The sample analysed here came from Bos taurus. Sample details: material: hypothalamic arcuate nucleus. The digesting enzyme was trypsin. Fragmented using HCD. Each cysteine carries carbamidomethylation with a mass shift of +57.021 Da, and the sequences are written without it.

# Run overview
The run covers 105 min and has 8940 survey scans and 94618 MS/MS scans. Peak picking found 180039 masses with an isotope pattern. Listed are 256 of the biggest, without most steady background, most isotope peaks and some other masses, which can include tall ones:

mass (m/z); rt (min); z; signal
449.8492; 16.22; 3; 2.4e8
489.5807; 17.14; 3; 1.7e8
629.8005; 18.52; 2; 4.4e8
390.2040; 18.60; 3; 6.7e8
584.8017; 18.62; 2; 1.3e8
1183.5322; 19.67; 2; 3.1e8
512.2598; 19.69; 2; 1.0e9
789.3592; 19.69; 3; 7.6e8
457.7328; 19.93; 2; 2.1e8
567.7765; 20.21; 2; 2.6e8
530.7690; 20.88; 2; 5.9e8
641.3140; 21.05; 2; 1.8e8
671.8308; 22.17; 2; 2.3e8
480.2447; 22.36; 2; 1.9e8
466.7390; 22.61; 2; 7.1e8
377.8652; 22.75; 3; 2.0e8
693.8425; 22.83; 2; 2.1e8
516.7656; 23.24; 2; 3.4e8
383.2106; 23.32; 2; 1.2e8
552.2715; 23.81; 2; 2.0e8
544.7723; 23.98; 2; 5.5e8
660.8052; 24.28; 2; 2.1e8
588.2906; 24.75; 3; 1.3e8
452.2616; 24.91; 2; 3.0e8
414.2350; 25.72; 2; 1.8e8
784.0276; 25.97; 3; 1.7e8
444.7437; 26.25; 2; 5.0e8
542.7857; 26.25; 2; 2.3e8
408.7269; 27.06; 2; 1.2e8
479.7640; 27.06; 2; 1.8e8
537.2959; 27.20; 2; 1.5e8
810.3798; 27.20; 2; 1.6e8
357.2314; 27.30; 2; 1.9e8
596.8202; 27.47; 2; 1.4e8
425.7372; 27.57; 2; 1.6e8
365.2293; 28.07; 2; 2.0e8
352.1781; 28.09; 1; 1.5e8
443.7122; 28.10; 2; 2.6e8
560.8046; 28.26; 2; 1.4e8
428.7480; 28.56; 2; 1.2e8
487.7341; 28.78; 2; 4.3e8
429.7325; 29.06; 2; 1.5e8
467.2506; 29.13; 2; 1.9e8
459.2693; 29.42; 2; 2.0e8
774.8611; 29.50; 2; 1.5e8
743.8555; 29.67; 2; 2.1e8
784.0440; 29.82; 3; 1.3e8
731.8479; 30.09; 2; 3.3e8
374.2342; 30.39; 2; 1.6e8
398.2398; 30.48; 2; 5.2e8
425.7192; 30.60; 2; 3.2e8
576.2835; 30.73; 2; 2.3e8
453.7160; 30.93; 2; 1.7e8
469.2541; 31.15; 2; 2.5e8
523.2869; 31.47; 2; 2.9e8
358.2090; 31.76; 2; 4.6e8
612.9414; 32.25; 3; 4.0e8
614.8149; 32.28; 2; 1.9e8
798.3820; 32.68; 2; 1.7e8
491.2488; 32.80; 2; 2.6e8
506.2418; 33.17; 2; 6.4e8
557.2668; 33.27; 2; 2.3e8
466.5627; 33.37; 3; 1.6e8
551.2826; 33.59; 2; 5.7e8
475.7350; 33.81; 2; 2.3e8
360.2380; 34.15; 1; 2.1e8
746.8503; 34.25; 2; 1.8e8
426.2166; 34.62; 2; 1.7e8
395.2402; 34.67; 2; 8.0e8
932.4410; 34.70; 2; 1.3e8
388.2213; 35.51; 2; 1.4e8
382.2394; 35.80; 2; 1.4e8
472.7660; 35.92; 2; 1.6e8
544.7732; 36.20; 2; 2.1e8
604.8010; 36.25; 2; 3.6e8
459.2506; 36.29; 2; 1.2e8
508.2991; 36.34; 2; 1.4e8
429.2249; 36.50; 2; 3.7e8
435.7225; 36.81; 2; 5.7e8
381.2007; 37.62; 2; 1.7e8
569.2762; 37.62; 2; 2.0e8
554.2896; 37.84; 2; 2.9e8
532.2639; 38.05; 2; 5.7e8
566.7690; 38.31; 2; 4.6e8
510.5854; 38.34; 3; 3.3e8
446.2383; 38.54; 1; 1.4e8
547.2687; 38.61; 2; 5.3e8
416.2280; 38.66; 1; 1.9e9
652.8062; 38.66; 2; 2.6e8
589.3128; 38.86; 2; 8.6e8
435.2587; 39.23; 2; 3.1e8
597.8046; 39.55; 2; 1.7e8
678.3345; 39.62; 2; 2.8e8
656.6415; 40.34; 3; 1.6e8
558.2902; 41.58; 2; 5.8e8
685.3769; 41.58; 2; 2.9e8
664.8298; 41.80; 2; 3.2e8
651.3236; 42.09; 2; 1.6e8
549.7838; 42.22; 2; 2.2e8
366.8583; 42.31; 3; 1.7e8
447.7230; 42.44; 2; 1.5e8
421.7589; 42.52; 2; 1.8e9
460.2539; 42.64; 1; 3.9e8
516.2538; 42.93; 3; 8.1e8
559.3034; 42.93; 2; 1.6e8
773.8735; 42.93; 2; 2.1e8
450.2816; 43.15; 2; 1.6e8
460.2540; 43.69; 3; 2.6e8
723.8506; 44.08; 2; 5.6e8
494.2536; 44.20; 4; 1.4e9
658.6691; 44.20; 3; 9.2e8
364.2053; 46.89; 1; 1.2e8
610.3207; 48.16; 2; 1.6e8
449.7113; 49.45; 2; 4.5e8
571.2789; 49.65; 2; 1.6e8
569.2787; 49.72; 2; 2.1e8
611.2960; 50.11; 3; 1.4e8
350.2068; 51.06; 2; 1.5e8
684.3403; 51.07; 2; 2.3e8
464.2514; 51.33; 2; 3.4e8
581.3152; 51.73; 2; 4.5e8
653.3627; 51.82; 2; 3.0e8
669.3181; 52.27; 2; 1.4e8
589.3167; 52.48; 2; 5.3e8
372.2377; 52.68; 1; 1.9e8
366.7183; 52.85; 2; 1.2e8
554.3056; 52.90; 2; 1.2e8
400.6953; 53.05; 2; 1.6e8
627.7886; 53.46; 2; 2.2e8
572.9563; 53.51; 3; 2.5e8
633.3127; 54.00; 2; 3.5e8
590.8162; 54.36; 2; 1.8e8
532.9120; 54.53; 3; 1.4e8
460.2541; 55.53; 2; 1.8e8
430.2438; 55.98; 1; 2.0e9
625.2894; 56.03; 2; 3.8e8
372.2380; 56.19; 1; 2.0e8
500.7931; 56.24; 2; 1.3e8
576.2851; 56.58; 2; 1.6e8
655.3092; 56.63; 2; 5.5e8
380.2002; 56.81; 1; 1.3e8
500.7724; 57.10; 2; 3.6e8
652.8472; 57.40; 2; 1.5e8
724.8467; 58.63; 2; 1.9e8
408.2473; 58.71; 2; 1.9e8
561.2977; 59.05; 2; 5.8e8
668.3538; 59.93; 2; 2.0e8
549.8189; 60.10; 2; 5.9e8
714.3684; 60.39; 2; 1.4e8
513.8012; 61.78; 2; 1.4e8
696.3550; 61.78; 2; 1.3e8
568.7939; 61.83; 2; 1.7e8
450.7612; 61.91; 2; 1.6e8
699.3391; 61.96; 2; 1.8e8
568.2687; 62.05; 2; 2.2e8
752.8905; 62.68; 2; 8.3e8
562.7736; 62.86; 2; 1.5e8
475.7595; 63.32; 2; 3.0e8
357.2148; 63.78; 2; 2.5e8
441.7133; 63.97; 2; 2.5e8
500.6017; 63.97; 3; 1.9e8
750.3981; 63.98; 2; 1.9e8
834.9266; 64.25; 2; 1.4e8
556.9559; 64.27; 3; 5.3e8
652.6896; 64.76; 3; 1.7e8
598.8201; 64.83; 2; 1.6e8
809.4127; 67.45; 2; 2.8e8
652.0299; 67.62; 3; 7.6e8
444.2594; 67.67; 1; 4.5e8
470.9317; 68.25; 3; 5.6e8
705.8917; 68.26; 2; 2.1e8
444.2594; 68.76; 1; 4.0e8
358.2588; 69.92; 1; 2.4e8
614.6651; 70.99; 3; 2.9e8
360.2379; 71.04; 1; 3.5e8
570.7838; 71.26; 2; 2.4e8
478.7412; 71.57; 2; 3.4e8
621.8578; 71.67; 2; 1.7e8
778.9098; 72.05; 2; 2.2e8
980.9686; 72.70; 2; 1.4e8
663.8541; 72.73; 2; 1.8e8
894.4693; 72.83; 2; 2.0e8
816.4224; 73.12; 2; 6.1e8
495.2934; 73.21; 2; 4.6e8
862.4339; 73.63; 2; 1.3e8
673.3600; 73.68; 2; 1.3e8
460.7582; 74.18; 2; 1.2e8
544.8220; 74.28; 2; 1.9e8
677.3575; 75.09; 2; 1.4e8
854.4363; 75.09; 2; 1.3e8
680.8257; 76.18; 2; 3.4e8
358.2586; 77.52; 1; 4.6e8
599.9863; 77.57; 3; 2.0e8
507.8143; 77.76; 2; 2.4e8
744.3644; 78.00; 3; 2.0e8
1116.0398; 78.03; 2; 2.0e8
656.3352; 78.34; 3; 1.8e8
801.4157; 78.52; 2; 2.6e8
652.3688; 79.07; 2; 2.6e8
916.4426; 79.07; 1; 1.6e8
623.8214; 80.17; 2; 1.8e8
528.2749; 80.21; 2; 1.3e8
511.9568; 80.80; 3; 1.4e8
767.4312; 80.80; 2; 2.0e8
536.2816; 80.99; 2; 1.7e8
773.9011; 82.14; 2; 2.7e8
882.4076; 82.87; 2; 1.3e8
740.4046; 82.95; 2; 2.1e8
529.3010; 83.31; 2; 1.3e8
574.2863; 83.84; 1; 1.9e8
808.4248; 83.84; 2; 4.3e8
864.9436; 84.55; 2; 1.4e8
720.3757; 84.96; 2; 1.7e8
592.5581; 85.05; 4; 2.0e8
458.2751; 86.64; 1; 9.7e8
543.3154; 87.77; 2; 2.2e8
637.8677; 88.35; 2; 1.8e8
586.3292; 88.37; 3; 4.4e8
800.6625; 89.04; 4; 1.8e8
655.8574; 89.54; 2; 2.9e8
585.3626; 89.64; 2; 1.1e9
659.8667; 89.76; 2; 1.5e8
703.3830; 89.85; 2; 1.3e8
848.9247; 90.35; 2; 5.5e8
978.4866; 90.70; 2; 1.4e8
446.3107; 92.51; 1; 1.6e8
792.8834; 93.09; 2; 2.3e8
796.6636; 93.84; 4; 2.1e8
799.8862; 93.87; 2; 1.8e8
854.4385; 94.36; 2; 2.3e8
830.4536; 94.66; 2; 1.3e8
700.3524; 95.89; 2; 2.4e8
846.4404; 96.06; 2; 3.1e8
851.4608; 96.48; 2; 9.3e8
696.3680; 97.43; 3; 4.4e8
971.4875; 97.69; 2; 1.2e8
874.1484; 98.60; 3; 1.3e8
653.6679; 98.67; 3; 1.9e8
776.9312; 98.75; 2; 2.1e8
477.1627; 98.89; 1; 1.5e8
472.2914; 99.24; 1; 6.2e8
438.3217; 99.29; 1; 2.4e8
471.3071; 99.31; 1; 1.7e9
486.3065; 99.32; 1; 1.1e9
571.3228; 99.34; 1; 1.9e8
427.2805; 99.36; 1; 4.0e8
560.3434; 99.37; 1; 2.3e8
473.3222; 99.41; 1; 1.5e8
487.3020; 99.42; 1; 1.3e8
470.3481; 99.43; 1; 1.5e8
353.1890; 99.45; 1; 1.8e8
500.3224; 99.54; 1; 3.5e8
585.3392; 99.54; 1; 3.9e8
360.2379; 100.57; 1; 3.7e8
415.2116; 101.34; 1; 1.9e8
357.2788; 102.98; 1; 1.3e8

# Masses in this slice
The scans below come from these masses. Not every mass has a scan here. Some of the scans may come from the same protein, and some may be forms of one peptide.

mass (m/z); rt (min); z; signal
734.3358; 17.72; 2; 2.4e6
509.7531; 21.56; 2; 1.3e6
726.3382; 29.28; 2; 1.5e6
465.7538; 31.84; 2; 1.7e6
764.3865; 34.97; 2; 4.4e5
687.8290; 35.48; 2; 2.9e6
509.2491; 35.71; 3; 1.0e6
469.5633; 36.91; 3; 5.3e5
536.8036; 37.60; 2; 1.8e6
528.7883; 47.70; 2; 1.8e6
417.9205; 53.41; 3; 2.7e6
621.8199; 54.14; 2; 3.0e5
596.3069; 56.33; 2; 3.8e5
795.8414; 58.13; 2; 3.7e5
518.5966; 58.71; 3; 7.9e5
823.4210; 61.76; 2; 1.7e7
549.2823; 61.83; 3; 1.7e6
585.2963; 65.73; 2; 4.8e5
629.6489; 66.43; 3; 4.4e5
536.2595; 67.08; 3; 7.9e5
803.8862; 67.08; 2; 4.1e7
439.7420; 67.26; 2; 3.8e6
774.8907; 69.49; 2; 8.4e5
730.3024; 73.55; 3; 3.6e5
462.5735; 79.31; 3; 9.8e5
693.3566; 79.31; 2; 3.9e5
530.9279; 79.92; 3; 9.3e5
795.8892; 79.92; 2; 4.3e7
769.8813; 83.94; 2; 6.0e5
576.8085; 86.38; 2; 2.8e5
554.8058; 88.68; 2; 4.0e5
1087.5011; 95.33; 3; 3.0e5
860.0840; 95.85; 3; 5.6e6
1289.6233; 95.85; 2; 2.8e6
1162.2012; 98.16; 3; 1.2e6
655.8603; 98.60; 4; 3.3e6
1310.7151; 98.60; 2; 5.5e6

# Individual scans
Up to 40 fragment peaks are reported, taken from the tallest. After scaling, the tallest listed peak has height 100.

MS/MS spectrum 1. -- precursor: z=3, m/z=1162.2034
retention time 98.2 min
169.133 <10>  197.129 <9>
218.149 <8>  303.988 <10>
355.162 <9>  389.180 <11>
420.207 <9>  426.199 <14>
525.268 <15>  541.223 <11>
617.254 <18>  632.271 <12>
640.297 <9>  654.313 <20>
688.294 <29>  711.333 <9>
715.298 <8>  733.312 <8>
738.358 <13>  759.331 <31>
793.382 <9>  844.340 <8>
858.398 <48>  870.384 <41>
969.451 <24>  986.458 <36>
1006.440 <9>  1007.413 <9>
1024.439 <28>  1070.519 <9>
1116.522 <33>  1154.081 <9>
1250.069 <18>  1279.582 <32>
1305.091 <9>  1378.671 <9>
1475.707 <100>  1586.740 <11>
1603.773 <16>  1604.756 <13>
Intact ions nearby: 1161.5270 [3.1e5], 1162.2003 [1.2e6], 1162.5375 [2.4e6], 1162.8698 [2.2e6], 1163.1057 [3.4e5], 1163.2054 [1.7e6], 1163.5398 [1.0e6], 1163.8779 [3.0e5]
Assignment: AFDPDAAAVQPYQDQTYQPVYFVSESFSDAK
Confidence in the match: very high
From: Tyrosine 3-monooxygenase (TH, P17289)
Assigned peaks:
169.133 internal PV-CO
197.129 internal PV
218.149 y2
355.162 internal PDAA
389.180 internal QPY
420.207 y4
426.199 internal PDAAA
525.268 internal PDAAAV
617.254 b6
632.271 internal PYQDQ
640.297 y11++
654.313 y6
688.294 b7
733.312 internal PYQDQT
738.358 y13++
759.331 b8
793.382 y14-H2O++
858.398 b9
870.384 y8
969.451 y9
986.458 b10
1116.522 y10
1250.069 y21++
1279.582 y11
1305.091 y22-H2O++
1475.707 y13
1586.740 y14-NH3
1603.773 y14

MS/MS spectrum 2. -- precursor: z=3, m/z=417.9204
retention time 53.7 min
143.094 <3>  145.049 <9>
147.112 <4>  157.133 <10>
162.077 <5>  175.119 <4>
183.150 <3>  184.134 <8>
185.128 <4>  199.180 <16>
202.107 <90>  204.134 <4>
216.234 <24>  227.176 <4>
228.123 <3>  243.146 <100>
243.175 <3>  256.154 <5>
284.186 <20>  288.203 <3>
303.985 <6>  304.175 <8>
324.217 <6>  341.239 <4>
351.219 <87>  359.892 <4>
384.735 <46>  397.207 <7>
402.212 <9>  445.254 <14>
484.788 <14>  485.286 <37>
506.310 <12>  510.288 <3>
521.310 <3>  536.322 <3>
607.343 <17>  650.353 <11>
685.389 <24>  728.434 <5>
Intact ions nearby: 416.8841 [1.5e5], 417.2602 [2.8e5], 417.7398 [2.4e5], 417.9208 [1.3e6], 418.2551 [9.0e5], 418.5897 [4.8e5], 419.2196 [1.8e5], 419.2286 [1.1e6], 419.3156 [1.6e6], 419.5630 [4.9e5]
Assignment: ALPDGPVTIVLR via the M+1 peak
Confidence in the match: low
From: Pro-interleukin-16 (IL16, A0AAA9TS06), if the peptide is right
Assigned peaks:
157.133 a2
175.119 y1
185.128 b2
288.203 y2
397.207 b4
485.286 y9++
650.353 b7

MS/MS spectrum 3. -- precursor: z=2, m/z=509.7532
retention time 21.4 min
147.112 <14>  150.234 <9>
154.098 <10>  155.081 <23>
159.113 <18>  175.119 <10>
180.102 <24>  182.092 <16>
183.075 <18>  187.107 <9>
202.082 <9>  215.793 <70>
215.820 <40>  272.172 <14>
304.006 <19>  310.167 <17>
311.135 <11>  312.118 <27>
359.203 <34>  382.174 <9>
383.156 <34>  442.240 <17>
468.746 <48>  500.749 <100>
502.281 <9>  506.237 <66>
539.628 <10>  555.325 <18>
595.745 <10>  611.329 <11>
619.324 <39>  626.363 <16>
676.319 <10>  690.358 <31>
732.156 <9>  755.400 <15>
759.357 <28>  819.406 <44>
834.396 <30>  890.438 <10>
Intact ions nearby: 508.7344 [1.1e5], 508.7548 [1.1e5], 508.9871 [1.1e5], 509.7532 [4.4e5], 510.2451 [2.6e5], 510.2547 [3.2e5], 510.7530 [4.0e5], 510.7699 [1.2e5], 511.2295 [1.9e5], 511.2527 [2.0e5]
Assignment: QAEAIM(ox)SPR
Confidence in the match: very high
From: Tyrosine 3-monooxygenase (TH, P17289)
Assigned peaks:
175.119 y1
182.092 b2-H2O
183.075 b2-NH3
272.172 y2
310.167 y5++
311.135 b3-H2O
312.118 b3-NH3
359.203 y3
382.174 b4-H2O
383.156 b4-NH3
442.240 y4-CH4SO
500.749 p-H2O++
506.237 y4
555.325 y5-CH4SO
619.324 y5
626.363 y6-CH4SO
690.358 y6
755.400 y7-CH4SO
819.406 y7
890.438 y8

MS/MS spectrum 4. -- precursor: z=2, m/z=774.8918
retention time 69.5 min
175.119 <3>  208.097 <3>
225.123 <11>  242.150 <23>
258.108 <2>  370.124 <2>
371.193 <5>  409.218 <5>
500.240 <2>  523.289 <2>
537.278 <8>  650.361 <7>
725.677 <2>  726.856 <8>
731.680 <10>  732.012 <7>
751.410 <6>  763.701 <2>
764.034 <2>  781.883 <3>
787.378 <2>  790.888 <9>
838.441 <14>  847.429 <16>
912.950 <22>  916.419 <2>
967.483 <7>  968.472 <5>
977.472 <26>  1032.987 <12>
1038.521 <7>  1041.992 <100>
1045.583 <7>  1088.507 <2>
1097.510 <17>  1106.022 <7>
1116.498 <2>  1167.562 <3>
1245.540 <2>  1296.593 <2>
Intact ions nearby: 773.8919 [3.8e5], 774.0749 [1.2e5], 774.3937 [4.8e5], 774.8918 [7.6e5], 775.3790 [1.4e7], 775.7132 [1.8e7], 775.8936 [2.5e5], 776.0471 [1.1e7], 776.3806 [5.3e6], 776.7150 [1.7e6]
Assignment: ITCEPQGEINFLK
Confidence in the match: low
From: Integrin alpha-6 (ITGA6, A0AAA9SAT9), if the peptide is right
Assigned peaks:
523.289 y9++
1045.583 y9
Likely also present: LQEEMLQREEAESTLQSFR, charge 3, m/z 775.38; its peaks: y1 175.119, b2 242.150, b3 371.193, y3 409.218, y4 537.278, y5 650.361, y6 751.410, y7 838.441, y8 967.483, y9 1038.521, y10 1167.562

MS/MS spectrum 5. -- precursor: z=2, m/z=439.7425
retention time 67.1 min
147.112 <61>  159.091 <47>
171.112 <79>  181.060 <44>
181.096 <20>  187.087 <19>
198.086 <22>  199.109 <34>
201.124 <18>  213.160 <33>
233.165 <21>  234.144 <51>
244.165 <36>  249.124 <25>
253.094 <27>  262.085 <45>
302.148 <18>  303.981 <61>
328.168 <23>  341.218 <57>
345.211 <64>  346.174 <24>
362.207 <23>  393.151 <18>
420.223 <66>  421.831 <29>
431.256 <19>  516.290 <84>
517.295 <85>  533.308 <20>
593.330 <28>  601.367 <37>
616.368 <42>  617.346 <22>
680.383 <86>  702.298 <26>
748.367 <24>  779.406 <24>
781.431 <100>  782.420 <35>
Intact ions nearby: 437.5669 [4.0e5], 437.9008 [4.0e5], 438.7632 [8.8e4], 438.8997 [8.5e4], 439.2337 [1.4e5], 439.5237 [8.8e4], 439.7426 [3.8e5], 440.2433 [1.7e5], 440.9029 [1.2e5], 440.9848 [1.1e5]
Assignment: PTFLWSK
Confidence in the match: very high
From: Contactin-1 (CNTN1, Q28106)
Assigned peaks:
147.112 y1
159.091 imm. W
171.112 a2
181.096 b2-H2O
199.109 b2
234.144 y2
249.124 internal TF
328.168 b3-H2O
346.174 b3
362.207 internal TFL
420.223 y3
516.290 y4-NH3
533.308 y4
680.383 y5
781.431 y6

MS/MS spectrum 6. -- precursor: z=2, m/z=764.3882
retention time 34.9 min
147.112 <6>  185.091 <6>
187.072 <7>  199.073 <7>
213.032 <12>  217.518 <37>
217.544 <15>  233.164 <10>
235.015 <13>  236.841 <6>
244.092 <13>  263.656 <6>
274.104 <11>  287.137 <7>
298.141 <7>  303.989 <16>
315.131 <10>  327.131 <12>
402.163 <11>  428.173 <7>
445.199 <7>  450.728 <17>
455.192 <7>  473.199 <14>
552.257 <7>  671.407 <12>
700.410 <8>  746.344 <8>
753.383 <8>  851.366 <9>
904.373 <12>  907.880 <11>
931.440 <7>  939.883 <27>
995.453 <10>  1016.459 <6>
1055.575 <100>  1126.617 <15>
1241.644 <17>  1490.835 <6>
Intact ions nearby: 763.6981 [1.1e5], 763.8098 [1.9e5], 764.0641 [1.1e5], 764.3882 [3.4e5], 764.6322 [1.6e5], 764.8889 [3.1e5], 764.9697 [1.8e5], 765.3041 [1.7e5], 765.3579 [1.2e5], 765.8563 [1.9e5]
Assignment: SAQDAPSEAPTAVGVK
Confidence in the match: high
From: Contactin-1 (CNTN1, Q28106)
Assigned peaks:
147.112 y1
287.137 b3
298.141 internal EAP
315.131 internal AQD
402.163 b4
455.192 b5-H2O
473.199 b5
671.407 y7
1055.575 y11
1126.617 y12
1241.644 y13

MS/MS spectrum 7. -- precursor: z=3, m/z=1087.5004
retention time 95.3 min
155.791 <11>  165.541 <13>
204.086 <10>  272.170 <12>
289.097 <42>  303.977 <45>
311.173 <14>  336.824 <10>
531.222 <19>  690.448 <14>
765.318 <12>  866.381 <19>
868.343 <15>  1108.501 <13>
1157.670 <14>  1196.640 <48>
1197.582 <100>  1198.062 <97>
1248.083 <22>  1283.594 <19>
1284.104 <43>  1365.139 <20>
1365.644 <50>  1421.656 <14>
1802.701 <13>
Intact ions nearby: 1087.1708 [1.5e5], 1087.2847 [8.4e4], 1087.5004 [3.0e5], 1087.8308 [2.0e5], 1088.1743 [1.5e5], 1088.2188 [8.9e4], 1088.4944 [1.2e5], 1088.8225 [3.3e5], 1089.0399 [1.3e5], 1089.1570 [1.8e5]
Assignment: AGCLEYATPQGEDCGHAFVPAFITTSAFNK via the M+1 peak
Confidence in the match: low
From: Somatomedin-B and thrombospondin type-1 domain-containing protein (SBSPON, Q32L50), if the peptide is right
Assigned peaks:
289.097 b3
531.222 b5
765.318 b7
866.381 b8
1196.640 y11
1197.582 y22++
1248.083 y23++
1283.594 y24++
1284.104 y24++ isotope
1365.139 y25++
1365.644 y25++ isotope

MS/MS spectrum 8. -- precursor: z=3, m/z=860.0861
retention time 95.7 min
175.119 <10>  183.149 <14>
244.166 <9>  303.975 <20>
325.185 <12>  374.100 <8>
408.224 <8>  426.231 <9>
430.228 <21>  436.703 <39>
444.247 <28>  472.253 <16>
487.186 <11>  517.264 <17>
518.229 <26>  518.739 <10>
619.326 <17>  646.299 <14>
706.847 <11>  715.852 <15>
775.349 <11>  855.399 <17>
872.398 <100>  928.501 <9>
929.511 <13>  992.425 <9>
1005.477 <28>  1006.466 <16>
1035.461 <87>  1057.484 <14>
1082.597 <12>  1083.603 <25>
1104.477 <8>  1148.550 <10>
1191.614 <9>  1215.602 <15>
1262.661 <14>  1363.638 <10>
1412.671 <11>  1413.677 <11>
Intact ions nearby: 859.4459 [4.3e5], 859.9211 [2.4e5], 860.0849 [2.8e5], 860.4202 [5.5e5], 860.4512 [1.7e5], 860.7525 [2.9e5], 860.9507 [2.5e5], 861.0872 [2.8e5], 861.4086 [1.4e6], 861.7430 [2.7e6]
Assignment: GFGPIFEEQPINTIYPEESPEGK
Confidence in the match: very high
From: Contactin-1 (CNTN1, Q28106)
Assigned peaks:
325.185 internal PIN
426.231 internal PINT
430.228 y4
436.703 y8++
472.253 b5
517.264 y5
518.229 y9++
619.326 b6
646.299 y6
775.349 y7
872.398 y8
1005.477 b9
1035.461 y9
1148.550 y10
1215.602 b11
1363.638 y12
1412.671 b13-H2O
1413.677 b13-NH3

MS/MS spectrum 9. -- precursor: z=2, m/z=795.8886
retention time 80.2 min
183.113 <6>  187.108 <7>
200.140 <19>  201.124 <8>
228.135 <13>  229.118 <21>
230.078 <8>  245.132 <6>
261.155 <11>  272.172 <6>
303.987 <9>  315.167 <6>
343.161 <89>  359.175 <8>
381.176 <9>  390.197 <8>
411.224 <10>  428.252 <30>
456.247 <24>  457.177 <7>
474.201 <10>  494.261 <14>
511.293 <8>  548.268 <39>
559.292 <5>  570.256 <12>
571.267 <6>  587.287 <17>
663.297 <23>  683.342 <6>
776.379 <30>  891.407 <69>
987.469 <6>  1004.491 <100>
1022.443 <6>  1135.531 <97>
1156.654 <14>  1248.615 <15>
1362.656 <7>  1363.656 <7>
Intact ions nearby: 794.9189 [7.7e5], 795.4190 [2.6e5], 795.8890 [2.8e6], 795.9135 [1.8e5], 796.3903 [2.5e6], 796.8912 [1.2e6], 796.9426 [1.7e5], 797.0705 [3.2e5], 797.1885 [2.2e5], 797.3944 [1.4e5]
Assignment: LDNLMLDLDGTENK
Confidence in the match: very high
From: phosphopyruvate hydratase (ENO2, A6QR19)
Assigned peaks:
200.140 internal NL-CO
201.124 a2
228.135 internal NL
229.118 b2
230.078 internal DN
245.132 internal LM
261.155 y2
315.167 a3
343.161 b3
359.175 internal NLM
390.197 y3
428.252 a4
456.247 b4
474.201 internal DNLM
548.268 y5
559.292 a5
570.256 b5-NH3
587.287 b5
663.297 y6
683.342 b6-NH3
776.379 y7
891.407 y8
987.469 y9-NH3
1004.491 y9
1135.531 y10
1248.615 y11
1362.656 y12
1363.656 y12 isotope

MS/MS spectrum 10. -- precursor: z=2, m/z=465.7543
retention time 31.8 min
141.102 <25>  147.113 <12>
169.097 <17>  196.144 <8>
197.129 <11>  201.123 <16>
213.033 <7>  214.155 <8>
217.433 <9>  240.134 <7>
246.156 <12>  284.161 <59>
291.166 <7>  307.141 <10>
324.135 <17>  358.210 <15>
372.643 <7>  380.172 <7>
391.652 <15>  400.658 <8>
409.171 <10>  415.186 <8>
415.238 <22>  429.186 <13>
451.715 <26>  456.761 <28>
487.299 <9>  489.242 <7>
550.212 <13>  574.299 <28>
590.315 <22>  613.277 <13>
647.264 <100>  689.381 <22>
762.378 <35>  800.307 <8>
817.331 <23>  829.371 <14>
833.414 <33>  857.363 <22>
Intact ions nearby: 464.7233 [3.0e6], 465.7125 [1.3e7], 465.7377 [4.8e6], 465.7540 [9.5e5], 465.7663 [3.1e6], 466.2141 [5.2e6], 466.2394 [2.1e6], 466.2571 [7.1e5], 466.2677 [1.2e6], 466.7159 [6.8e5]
Assignment: QSLIQDAR
Confidence in the match: high
From: Tyrosine 3-monooxygenase (TH, P17289)
Assigned peaks:
246.156 y2
358.210 y6++
489.242 y4

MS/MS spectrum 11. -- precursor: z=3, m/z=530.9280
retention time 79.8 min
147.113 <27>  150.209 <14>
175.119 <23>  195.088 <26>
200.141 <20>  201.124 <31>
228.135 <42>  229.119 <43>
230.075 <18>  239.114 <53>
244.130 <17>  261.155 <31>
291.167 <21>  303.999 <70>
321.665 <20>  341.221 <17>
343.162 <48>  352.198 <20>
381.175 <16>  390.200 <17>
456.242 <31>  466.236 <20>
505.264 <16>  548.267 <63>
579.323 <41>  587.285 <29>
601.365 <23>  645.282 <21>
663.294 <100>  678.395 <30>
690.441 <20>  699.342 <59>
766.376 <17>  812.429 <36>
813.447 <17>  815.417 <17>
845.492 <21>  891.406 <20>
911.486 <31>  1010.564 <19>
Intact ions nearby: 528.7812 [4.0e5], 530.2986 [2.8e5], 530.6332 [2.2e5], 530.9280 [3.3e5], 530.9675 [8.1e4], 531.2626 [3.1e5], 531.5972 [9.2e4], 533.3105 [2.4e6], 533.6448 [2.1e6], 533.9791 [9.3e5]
The same neutral mass as scan 9, in a different charge state and at about the same time. Shared peaks include that scan's b3, b4, b5, y2, y3, y5, y6 and y8.
Assignment: LDNLMLDLDGTENK
Confidence in the match: very high
From: phosphopyruvate hydratase (ENO2, A6QR19)
Assigned peaks:
147.113 y1
201.124 a2
229.119 b2
244.130 y2-NH3
261.155 y2
343.162 b3
390.200 y3
456.242 b4
548.267 y5
587.285 b5
645.282 y6-H2O
663.294 y6
891.406 y8

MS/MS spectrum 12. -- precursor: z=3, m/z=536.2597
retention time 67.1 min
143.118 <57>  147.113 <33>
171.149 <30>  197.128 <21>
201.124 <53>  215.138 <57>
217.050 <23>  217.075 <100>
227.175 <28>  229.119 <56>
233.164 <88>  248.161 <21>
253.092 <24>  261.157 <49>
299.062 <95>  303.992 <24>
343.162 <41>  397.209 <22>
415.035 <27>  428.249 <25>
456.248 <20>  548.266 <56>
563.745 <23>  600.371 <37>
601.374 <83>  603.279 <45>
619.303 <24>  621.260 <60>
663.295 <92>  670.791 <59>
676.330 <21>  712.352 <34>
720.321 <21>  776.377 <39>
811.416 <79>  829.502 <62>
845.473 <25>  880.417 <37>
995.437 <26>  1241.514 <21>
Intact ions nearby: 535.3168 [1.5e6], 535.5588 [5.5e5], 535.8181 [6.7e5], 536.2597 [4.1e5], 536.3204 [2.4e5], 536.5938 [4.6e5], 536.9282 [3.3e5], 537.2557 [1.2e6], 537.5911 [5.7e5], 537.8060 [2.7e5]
Relative to scan 9, the neutral mass is about 15.99 Da heavier. Recurring here: scan 9's b2, b3, b4, y2, y5, y6 and y7. Shifted by that mass: that scan's b5 to 603.279.
Assignment: LDNLM(ox)LDLDGTENK
Confidence in the match: very high
From: phosphopyruvate hydratase (ENO2, A6QR19)
Assigned peaks:
147.113 y1
201.124 a2
229.119 b2
261.157 y2
343.162 b3
428.249 a4
456.248 b4
548.266 y5
603.279 b5
663.295 y6
776.377 y7
Likely also present: GLVVDMDGFDEERK, charge 3, m/z 537.26; its peaks: y5 676.330, y7 880.417, y8 995.437, y10 1241.514

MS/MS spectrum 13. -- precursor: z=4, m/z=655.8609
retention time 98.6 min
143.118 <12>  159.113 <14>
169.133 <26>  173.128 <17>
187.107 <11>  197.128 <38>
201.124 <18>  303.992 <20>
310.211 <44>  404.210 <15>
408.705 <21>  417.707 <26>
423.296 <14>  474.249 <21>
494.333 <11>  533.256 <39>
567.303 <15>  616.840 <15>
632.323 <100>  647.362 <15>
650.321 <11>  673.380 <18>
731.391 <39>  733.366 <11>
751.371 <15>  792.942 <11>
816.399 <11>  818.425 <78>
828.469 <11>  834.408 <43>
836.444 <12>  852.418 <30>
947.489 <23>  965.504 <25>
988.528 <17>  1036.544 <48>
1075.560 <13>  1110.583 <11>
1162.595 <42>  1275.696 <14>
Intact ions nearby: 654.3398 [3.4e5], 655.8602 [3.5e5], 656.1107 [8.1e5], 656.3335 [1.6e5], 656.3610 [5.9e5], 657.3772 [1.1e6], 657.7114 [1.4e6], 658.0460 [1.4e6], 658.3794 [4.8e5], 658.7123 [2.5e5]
Assignment: AVDHINTTIAPVLISSGLSVVEQEK
Confidence in the match: very high
From: phosphopyruvate hydratase (ENO2, A6QR19)
Assigned peaks:
143.118 a2
159.113 internal SV-CO
169.133 internal PV-CO
173.128 internal IS-CO
187.107 internal SV
197.128 internal PV
201.124 internal IS
310.211 internal PVL
404.210 y3
417.707 b8-H2O++
423.296 internal PVLI
474.249 b9-H2O++
533.256 y4
567.303 b11++
616.840 b12++
632.323 y5
650.321 b6
673.380 b13++
731.391 y6
733.366 b7-H2O
751.371 b7
792.942 y15++
818.425 y7
828.469 y16++
834.408 b8-H2O
836.444 b17-H2O++
852.418 b8
947.489 b9-H2O
965.504 b9
988.528 y9
1036.544 b10
1075.560 y10
1162.595 y11
1275.696 y12

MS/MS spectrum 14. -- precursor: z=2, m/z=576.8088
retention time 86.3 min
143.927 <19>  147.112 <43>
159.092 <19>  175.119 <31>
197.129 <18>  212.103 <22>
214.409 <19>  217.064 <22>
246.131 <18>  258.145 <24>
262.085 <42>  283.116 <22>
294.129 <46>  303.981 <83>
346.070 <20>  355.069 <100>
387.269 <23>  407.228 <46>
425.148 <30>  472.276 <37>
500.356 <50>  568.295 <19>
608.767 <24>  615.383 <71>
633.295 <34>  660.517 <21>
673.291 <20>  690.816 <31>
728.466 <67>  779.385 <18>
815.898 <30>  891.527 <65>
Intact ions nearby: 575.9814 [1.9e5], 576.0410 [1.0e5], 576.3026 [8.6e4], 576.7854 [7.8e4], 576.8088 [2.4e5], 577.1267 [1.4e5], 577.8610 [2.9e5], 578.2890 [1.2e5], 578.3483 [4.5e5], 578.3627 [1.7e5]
Assignment: M(ox)NYLDILVR
Confidence in the match: very high
From: Integrin alpha-6 (ITGA6, A0AAA9SAT9)
Assigned peaks:
175.119 y1
262.085 b2
387.269 y3
425.148 b3
500.356 y4
568.295 p-NH3++
615.383 y5
728.466 y6
891.527 y7

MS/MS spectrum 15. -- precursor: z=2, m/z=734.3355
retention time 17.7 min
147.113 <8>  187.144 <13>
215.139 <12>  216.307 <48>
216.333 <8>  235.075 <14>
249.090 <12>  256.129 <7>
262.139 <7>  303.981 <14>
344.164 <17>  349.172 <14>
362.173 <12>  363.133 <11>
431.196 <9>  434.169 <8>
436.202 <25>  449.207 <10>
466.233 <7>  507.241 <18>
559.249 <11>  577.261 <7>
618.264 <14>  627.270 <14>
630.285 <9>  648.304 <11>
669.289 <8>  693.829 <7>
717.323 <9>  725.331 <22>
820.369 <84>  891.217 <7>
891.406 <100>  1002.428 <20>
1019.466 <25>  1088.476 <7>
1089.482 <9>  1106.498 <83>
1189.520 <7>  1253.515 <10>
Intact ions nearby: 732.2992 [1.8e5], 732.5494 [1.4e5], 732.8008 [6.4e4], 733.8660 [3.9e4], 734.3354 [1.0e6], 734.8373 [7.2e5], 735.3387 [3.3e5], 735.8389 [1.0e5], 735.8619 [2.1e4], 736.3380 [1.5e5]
Assignment: LTM(ox)SQASPEASSDK
Confidence in the match: very high
From: Protein-arginine deiminase (PADI2, A0ABI0NS39)
Assigned peaks:
147.113 y1
187.144 a2
215.139 b2
235.075 internal M(ox)S
249.090 internal TM(ox)
256.129 internal ASP
262.139 y2
344.164 b3-H2O
349.172 y3
362.173 b3
363.133 internal M(ox)SQ
431.196 b4-H2O
434.169 internal M(ox)SQA
436.202 y4
449.207 b4
507.241 y5
559.249 b5-H2O
577.261 b5
627.270 y12++
648.304 b6
717.323 b7-H2O
725.331 p-H2O++
820.369 y8
891.406 y9
1019.466 y10
1088.476 y11-H2O
1089.482 y11-H2O isotope
1106.498 y11

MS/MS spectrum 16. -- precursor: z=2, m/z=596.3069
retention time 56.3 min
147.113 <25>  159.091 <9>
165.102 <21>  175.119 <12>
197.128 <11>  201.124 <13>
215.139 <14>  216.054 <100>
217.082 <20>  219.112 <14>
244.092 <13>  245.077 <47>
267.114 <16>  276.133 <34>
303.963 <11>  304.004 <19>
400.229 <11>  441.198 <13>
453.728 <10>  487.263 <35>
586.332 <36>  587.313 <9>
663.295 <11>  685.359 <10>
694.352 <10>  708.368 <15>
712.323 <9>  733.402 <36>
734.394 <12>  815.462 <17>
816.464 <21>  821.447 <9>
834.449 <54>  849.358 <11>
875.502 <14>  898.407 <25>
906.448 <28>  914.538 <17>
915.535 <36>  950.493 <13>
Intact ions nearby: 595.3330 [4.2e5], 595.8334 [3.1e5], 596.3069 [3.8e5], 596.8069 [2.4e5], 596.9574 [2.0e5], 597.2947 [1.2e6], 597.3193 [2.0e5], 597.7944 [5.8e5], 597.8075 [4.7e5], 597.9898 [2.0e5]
Assignment: DEITFVSGAPR
Confidence in the match: very high
From: Integrin alpha-6 (ITGA6, A0AAA9SAT9)
Assigned peaks:
175.119 y1
217.082 a2
245.077 b2
400.229 y4
441.198 b4-H2O
487.263 y5
586.332 y6
733.402 y7
834.449 y8

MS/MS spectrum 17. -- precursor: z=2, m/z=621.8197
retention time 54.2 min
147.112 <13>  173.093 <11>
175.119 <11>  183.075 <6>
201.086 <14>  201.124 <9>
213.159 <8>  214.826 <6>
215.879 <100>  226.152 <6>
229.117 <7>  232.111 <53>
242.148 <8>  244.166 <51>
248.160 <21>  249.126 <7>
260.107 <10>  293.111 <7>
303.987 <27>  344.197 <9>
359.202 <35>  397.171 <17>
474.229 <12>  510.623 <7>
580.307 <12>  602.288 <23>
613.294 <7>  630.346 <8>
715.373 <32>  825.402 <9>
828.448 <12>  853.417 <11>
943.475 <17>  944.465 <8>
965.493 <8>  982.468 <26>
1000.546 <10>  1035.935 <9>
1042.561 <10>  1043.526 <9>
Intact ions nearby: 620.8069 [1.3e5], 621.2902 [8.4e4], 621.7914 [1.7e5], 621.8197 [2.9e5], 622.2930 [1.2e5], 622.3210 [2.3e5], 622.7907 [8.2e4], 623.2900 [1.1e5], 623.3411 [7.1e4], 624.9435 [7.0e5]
Assignment: EAVDLLQDPSR
Confidence in the match: very high
From: Leucine rich repeats and calponin homology domain containing 1 (LRCH1, F1MDS5)
Assigned peaks:
173.093 a2
175.119 y1
183.075 b2-H2O
201.086 b2
359.202 y3
397.171 b4-H2O
474.229 y4
602.288 y5
715.373 y6
828.448 y7
943.475 y8
1042.561 y9

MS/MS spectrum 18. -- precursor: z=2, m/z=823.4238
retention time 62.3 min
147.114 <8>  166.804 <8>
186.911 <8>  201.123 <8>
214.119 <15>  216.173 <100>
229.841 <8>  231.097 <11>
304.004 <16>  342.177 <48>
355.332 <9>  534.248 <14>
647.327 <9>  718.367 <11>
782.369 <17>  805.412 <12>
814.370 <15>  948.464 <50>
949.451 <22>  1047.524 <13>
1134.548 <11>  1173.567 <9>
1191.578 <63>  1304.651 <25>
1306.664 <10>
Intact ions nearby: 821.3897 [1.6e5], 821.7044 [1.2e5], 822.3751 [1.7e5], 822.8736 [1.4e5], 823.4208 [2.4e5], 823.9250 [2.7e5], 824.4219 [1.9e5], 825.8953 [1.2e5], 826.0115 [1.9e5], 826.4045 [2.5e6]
Assignment: VNQIGSVTEAIQACR
Confidence in the match: very high
From: phosphopyruvate hydratase (ENO2, A6QR19)
Assigned peaks:
201.123 internal VT
214.119 b2
231.097 internal TE
342.177 b3
534.248 y4
647.327 y5
718.367 y6
948.464 y8
1047.524 y9
1134.548 y10
1173.567 y11-H2O
1191.578 y11
1304.651 y12

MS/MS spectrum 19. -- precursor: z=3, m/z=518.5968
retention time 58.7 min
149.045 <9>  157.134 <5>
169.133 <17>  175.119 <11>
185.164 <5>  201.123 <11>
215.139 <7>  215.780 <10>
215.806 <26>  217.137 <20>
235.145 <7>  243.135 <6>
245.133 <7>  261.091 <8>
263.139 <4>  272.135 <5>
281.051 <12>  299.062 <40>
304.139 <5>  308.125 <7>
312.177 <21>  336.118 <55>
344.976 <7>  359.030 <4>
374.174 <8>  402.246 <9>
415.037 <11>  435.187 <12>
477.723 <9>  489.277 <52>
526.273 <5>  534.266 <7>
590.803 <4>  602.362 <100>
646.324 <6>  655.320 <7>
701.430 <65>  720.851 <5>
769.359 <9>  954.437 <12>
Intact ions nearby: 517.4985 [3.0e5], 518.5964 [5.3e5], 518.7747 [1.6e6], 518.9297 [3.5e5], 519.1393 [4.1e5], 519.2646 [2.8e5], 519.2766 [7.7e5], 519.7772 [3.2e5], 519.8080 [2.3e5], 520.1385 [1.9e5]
Assignment: IMELLGQNEVDHR
Confidence in the match: very high
From: Uridine-cytidine kinase 1 (UCK1, Q0P5A4)
Assigned peaks:
175.119 y1
217.137 a2
245.133 b2
312.177 y2
374.174 b3
477.723 y8++
526.273 y4
534.266 y9++
590.803 y10++
646.324 y11-H2O++
655.320 y5
720.851 y12++
769.359 y6
954.437 y8

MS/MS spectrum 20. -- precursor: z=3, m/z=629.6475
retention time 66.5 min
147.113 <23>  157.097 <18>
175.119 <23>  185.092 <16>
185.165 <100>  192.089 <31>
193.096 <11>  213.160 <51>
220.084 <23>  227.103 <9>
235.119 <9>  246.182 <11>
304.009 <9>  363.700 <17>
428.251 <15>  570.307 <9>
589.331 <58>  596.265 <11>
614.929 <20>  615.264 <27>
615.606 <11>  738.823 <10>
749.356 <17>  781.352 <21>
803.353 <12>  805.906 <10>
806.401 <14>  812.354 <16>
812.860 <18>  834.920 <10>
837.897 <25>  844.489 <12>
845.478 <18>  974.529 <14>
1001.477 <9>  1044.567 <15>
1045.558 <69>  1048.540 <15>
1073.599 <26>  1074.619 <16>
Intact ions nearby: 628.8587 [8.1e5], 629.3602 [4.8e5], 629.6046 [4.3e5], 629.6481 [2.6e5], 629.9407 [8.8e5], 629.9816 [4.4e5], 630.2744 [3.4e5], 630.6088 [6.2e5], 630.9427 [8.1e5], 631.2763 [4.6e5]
Assignment: IVIGM(ox)DVAASEFYRDGK
Confidence in the match: high
From: phosphopyruvate hydratase (ENO2, A6QR19)
Assigned peaks:
147.113 y1
185.165 a2
213.160 b2
749.356 y14-CH4SO++
781.352 y14++
837.897 y15++
1001.477 y8

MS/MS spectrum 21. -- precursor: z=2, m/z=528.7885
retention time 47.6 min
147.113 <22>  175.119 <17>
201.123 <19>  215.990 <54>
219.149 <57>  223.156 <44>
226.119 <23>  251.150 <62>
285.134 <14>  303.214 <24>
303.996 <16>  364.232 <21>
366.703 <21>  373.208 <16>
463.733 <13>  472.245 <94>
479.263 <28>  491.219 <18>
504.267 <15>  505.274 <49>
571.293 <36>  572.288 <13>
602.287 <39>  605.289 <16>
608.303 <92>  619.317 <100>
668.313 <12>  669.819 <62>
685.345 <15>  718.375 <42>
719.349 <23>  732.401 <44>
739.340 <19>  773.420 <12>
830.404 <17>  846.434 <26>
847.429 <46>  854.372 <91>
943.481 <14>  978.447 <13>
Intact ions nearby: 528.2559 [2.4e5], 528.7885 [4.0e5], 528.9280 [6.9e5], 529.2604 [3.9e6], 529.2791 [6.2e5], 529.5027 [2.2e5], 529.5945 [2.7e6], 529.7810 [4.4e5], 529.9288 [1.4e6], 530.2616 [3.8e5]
Assignment: IPQLEDVSR
Confidence in the match: very high
From: Tyrosine 3-monooxygenase (TH, P17289)
Assigned peaks:
175.119 y1
463.733 y8-NH3++
472.245 y8++
605.289 y5
718.375 y6
846.434 y7
943.481 y8
Likely also present: HLIDEMDLNSDRK, charge 3, m/z 529.26; its peaks: y1 147.113, b2 251.150, y2 303.214, b3 364.232, b4 479.263, y4 505.274, b5 608.303, y5 619.317, y6 732.401, b6 739.340, y7 847.429, b7 854.372

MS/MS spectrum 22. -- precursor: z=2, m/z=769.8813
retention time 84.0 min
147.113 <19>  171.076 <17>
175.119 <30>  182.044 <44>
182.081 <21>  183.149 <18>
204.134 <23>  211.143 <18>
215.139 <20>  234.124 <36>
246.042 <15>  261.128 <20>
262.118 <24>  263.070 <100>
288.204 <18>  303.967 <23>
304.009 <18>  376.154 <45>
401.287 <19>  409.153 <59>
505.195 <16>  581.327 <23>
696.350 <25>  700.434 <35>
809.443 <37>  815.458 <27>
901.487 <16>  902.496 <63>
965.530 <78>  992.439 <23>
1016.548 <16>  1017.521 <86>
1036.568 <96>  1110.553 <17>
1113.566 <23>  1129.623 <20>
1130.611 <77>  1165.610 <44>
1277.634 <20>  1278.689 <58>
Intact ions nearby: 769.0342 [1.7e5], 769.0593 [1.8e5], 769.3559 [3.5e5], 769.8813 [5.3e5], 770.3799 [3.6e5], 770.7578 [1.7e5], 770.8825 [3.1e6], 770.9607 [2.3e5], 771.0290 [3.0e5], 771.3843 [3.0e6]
Assignment: NFM(ox)LDSN(deam)GELLIR
Confidence in the match: very high
From: Contactin-1 (CNTN1, Q28106)
Assigned peaks:
175.119 y1
234.124 a2
262.118 b2
288.204 y2
376.154 internal M(ox)LD
401.287 y3
409.153 b3
700.434 y6
815.458 y7
902.496 y8
1017.521 y9
1113.566 y10-NH3
1130.611 y10
1277.634 y11

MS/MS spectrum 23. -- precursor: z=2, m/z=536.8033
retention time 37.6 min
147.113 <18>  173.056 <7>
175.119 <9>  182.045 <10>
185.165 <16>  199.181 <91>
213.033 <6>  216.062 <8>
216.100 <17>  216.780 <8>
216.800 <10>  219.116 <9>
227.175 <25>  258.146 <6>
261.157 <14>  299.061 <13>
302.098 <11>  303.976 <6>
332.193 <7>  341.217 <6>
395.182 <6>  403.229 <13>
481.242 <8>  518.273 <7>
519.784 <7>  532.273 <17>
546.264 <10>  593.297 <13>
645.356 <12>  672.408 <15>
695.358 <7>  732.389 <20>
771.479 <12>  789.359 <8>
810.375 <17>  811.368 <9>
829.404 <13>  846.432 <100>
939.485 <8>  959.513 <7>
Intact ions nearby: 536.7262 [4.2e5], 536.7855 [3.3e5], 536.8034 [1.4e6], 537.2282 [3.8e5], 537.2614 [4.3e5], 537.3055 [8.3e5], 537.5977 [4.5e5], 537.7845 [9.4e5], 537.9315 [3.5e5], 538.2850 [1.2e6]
Assignment: LINSLEAANK
Confidence in the match: very high
From: COMM domain containing 8 (COMMD8, A0AAA9S8U8)
Assigned peaks:
147.113 y1
199.181 a2
227.175 b2
261.157 y2
332.193 y3
341.217 b3
403.229 y4
532.273 y5
645.356 y6
732.389 y7
829.404 y8-NH3
846.432 y8
959.513 y9

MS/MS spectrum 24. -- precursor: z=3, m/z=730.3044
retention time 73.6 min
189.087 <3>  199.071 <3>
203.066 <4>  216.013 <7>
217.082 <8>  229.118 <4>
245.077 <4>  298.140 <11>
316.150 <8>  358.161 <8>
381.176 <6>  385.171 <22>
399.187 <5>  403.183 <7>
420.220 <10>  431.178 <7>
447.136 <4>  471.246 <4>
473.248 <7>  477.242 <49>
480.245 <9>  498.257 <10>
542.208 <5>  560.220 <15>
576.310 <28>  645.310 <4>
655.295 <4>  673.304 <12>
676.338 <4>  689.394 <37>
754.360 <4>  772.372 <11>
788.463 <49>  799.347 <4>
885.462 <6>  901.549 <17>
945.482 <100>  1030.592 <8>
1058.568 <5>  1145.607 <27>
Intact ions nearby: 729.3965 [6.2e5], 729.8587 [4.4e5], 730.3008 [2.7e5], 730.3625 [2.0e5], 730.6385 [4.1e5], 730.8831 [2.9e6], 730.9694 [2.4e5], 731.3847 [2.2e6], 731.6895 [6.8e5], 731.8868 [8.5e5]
Assignment: no confident match
Part of the spectrum fits: SDIDEIVLVGGSTR, charge 2, m/z 730.88; its peaks: b2 203.066, b3 316.150, y4 420.220, b4 431.178, y5 477.242, b5 560.220, y6 576.310, b6 673.304, y7 689.394, b7 772.372, y8 788.463, b8 885.462, y9 901.549, y10 1030.592

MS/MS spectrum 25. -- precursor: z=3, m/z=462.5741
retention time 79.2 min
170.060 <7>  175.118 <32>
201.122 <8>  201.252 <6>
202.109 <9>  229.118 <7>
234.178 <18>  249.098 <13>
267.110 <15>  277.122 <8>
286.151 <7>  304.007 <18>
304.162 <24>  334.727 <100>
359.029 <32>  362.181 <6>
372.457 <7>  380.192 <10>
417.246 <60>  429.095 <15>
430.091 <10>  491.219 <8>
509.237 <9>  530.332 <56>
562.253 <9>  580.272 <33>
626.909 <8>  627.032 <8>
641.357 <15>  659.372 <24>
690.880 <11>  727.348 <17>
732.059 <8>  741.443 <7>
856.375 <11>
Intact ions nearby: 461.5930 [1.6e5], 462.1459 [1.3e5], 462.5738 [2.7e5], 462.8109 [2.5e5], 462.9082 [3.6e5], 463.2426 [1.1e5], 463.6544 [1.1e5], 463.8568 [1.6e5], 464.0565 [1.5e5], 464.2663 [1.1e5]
Assignment: EHLEAFELLER
Confidence in the match: very high
From: Tyrosine 3-monooxygenase (TH, P17289)
Assigned peaks:
175.118 y1
249.098 b2-H2O
267.110 b2
286.151 y2-H2O
304.162 y2
362.181 b3-H2O
380.192 b3
417.246 y3
491.219 b4-H2O
509.237 b4
530.332 y4
580.272 b5
641.357 y5-H2O
659.372 y5
727.348 b6
856.375 b7

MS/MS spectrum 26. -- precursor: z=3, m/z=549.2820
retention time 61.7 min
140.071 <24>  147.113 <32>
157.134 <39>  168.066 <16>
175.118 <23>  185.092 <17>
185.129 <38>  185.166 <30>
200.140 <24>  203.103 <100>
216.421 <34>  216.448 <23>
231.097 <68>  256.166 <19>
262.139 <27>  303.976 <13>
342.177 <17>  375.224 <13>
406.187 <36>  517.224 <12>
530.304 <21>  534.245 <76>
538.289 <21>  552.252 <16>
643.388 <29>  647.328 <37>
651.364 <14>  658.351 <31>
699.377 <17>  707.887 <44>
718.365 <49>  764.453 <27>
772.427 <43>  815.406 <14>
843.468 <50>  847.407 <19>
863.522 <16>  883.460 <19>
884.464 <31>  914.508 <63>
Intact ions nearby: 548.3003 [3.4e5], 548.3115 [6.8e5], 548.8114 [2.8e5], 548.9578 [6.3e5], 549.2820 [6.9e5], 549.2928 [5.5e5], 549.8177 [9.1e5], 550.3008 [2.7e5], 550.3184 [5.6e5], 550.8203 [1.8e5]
Same neutral mass as scan 18, in a different charge state. The peaks in common include scan 18's b3, y4, y5 and y6.
Assignment: VNQIGSVTEAIQACR
Confidence in the match: very high
From: phosphopyruvate hydratase (ENO2, A6QR19)
Assigned peaks:
175.118 y1
342.177 b3
406.187 y3
534.245 y4
647.328 y5
718.365 y6
847.407 y7
Likely also present: TEVSNNHVLIYLDK, charge 3, m/z 548.96; its peaks: y1 147.113, b2 231.097, y2 262.139, y3 375.224, y4 538.289, y6 764.453, y7 863.522

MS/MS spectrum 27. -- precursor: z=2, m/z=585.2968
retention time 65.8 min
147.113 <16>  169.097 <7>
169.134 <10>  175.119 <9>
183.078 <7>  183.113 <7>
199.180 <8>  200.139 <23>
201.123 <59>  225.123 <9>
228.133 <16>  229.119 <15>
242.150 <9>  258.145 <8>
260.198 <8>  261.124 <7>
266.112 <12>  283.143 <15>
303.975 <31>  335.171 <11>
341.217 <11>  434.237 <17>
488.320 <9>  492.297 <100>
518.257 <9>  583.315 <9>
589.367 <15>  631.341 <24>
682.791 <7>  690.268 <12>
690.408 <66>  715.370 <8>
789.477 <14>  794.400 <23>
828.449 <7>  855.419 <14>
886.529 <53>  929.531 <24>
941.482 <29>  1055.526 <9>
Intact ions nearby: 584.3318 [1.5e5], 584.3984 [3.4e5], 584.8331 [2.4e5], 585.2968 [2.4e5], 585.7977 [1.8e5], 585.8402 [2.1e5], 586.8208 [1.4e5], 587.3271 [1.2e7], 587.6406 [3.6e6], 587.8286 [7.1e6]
Assignment: DIFYLENQK
Confidence in the match: very high
From: Phosphorylated adapter RNA export protein (PHAX, Q3MHI4)
Assigned peaks:
147.113 y1
201.123 a2
229.119 b2
258.145 y2-NH3
518.257 y4
631.341 y5
794.400 y6
941.482 y7

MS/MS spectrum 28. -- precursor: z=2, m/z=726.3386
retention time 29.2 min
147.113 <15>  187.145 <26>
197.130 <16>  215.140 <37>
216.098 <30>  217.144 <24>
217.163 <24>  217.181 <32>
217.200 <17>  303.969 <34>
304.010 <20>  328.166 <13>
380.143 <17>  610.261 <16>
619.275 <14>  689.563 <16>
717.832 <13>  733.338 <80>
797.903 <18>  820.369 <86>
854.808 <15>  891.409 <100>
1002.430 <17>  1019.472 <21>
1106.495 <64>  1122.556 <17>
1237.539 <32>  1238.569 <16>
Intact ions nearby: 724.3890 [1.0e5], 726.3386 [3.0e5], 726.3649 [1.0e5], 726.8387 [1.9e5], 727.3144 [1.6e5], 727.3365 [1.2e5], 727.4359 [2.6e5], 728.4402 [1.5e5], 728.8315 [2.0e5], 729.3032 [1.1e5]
Relative to scan 15, this peptide measures about 15.99 Da lighter. Recurring here: that scan's b2, y1, y8, y9, y10 and y11. Moved by the same mass, divided by the ion's charge: that scan's y12++ to 619.275.
Assignment: LTMSQASPEASSDK
Confidence in the match: very high
From: Protein-arginine deiminase (PADI2, A0ABI0NS39)
Assigned peaks:
147.113 y1
187.145 a2
197.130 b2-H2O
215.140 b2
216.098 internal SQ
328.166 b3-H2O
610.261 y12-H2O++
619.275 y12++
717.832 p-NH3++
733.338 y7
820.369 y8
891.409 y9
1002.430 y10-NH3
1019.472 y10
1106.495 y11
1237.539 y12

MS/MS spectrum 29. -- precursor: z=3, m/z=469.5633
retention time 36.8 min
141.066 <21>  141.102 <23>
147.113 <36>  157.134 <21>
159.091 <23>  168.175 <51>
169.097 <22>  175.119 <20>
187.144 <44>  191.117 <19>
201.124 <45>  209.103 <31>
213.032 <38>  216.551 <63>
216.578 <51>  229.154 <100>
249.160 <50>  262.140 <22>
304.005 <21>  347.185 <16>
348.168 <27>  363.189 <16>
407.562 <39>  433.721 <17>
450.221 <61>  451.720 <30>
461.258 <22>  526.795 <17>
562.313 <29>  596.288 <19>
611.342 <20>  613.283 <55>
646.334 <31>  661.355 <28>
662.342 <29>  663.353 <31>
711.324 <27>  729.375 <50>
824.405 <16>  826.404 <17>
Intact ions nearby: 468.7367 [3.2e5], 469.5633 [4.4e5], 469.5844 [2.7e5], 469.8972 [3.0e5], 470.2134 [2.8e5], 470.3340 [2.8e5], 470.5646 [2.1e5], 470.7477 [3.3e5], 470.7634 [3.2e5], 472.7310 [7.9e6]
Assignment: QVHIGQMYSTDK
Confidence in the match: very high
From: LYR motif-containing protein 4 (LYRM4, Q0VCG0)
Assigned peaks:
147.113 y1
262.140 y2
347.185 b3-H2O
348.168 b3-NH3
363.189 y3
450.221 y4
613.283 y5
646.334 b6-NH3
663.353 b6

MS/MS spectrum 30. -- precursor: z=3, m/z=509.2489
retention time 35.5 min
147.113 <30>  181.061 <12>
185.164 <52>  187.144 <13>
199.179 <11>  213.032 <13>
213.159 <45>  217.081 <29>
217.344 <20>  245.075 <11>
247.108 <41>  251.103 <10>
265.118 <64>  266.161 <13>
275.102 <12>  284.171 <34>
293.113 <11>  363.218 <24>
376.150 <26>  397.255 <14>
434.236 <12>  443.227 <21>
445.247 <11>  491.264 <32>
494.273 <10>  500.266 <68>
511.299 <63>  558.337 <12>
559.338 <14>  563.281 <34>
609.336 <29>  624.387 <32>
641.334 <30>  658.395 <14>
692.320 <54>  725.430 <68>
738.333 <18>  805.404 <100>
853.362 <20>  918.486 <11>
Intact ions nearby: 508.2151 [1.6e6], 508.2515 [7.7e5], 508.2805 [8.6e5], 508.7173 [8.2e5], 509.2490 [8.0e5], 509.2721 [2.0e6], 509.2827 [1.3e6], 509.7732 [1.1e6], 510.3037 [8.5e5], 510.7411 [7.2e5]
Assignment: DETM(ox)RPSTAFQVK
Confidence in the match: low
From: Contactin-1 (CNTN1, Q28106), if the peptide is right
Assigned peaks:
147.113 y1
217.081 a2
245.075 b2
609.336 y11-CH4SO++
641.334 y11++

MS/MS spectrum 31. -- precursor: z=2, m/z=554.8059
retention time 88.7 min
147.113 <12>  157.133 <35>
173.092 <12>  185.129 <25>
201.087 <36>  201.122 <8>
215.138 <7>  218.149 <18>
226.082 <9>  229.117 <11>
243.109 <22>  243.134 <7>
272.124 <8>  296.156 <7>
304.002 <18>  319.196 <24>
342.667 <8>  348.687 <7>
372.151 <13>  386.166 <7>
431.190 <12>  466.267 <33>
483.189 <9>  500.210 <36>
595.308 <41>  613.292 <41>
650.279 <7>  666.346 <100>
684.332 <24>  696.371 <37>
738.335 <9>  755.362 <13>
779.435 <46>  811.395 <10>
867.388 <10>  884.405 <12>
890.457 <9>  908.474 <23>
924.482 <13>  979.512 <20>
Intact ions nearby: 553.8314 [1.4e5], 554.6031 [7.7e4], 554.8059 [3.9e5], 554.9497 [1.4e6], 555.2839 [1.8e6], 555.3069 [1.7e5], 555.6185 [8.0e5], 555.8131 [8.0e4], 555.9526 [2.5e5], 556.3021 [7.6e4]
Assignment: ALLDPSFFAK
Confidence in the match: very high
From: Polymeric immunoglobulin receptor (PIGR, P81265)
Assigned peaks:
147.113 y1
157.133 a2
185.129 b2
201.122 y2-NH3
218.149 y2
348.687 y6++
696.371 y6
811.395 y7
924.482 y8
Likely also present: NQEQLAAELAEFTAK, charge 3, m/z 554.95; its peaks: b2 243.109, y3 319.196, b3 372.151, y4 466.267, b4 500.210, y5 595.308, b5 613.292, y6 666.346, b6 684.332, b7 755.362, b8 884.405, y8 908.474, y9 979.512

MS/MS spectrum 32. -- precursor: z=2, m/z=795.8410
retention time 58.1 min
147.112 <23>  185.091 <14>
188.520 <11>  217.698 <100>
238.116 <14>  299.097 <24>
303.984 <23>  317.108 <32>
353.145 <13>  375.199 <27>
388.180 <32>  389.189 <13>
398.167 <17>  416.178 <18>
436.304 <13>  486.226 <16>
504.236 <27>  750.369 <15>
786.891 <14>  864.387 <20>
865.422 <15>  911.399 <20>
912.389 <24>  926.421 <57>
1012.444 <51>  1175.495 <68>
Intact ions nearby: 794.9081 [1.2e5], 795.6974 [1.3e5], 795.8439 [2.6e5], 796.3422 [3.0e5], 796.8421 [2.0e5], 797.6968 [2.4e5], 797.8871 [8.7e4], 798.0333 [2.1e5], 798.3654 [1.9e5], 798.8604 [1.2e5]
Assignment: none found

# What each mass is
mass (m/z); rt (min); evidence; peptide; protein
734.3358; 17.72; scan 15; LTM(ox)SQASPEASSDK; PADI2
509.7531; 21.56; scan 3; QAEAIM(ox)SPR; TH
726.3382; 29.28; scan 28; LTMSQASPEASSDK; PADI2
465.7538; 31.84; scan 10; QSLIQDAR; TH
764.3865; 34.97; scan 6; SAQDAPSEAPTAVGVK; CNTN1
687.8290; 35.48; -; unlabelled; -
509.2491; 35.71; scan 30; DETM(ox)RPSTAFQVK (uncertain); CNTN1, if the peptide is right
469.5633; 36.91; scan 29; QVHIGQMYSTDK; LYRM4
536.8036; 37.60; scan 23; LINSLEAANK; COMMD8
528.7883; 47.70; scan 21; IPQLEDVSR; TH
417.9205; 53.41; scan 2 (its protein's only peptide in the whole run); ALPDGPVTIVLR via the M+1 peak (only a guess); IL16, if the peptide is right (rests on one peptide)
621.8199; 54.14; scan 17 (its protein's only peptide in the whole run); EAVDLLQDPSR; LRCH1 (rests on one peptide)
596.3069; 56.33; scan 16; DEITFVSGAPR; ITGA6
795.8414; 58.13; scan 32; unlabelled; -
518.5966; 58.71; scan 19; IMELLGQNEVDHR; UCK1
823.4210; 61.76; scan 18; VNQIGSVTEAIQACR; ENO2
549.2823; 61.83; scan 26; VNQIGSVTEAIQACR; ENO2
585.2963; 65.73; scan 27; DIFYLENQK; PHAX
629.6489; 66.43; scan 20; IVIGM(ox)DVAASEFYRDGK; ENO2
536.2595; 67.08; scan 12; LDNLM(ox)LDLDGTENK; ENO2
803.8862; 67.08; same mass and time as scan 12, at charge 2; LDNLM(ox)LDLDGTENK; ENO2
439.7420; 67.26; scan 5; PTFLWSK; CNTN1
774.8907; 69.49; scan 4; ITCEPQGEINFLK (uncertain); ITGA6, if the peptide is right
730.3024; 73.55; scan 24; unlabelled; -
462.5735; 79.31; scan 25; EHLEAFELLER; TH
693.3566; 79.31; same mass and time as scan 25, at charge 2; EHLEAFELLER; TH
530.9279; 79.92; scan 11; LDNLMLDLDGTENK; ENO2
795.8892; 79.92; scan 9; LDNLMLDLDGTENK; ENO2
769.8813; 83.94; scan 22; NFM(ox)LDSN(deam)GELLIR; CNTN1
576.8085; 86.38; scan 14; M(ox)NYLDILVR; ITGA6
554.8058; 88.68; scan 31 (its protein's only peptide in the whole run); ALLDPSFFAK; PIGR (rests on one peptide)
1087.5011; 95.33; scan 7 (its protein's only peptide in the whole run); AGCLEYATPQGEDCGHAFVPAFITTSAFNK via the M+1 peak (uncertain); SBSPON, if the peptide is right (rests on one peptide)
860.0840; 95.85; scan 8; GFGPIFEEQPINTIYPEESPEGK; CNTN1
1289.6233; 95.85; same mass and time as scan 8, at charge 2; GFGPIFEEQPINTIYPEESPEGK; CNTN1
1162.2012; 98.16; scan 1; AFDPDAAAVQPYQDQTYQPVYFVSESFSDAK; TH
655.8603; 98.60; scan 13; AVDHINTTIAPVLISSGLSVVEQEK; ENO2
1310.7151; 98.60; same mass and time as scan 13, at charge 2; AVDHINTTIAPVLISSGLSVVEQEK; ENO2

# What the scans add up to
- Scans 1, 3, 10, 21 and 25: 5 peptides of Tyrosine 3-monooxygenase (TH, P17289). These scans cover residues 25-33, 39-46, 244-254, 263-271 and 405-435 of its 491 residues.
- Scans 5, 6, 8 and 22: 4 peptides of Contactin-1 (CNTN1, Q28106). These scans cover residues 38-60, 444-450, 559-571 and 803-818 of its 1018 residues. Scan 30 may belong here too.
- Scans 9, 11, 12, 13, 18, 20 and 26: 4 peptides of phosphopyruvate hydratase (ENO2, A6QR19). These scans cover residues 65-103, 240-256 and 344-358 of its 434 residues.
- Scans 14 and 16: 2 peptides of Integrin alpha-6 (ITGA6, A0AAA9SAT9). These scans cover residues 272-282 and 968-976 of its 1073 residues. Scan 4 may belong here too.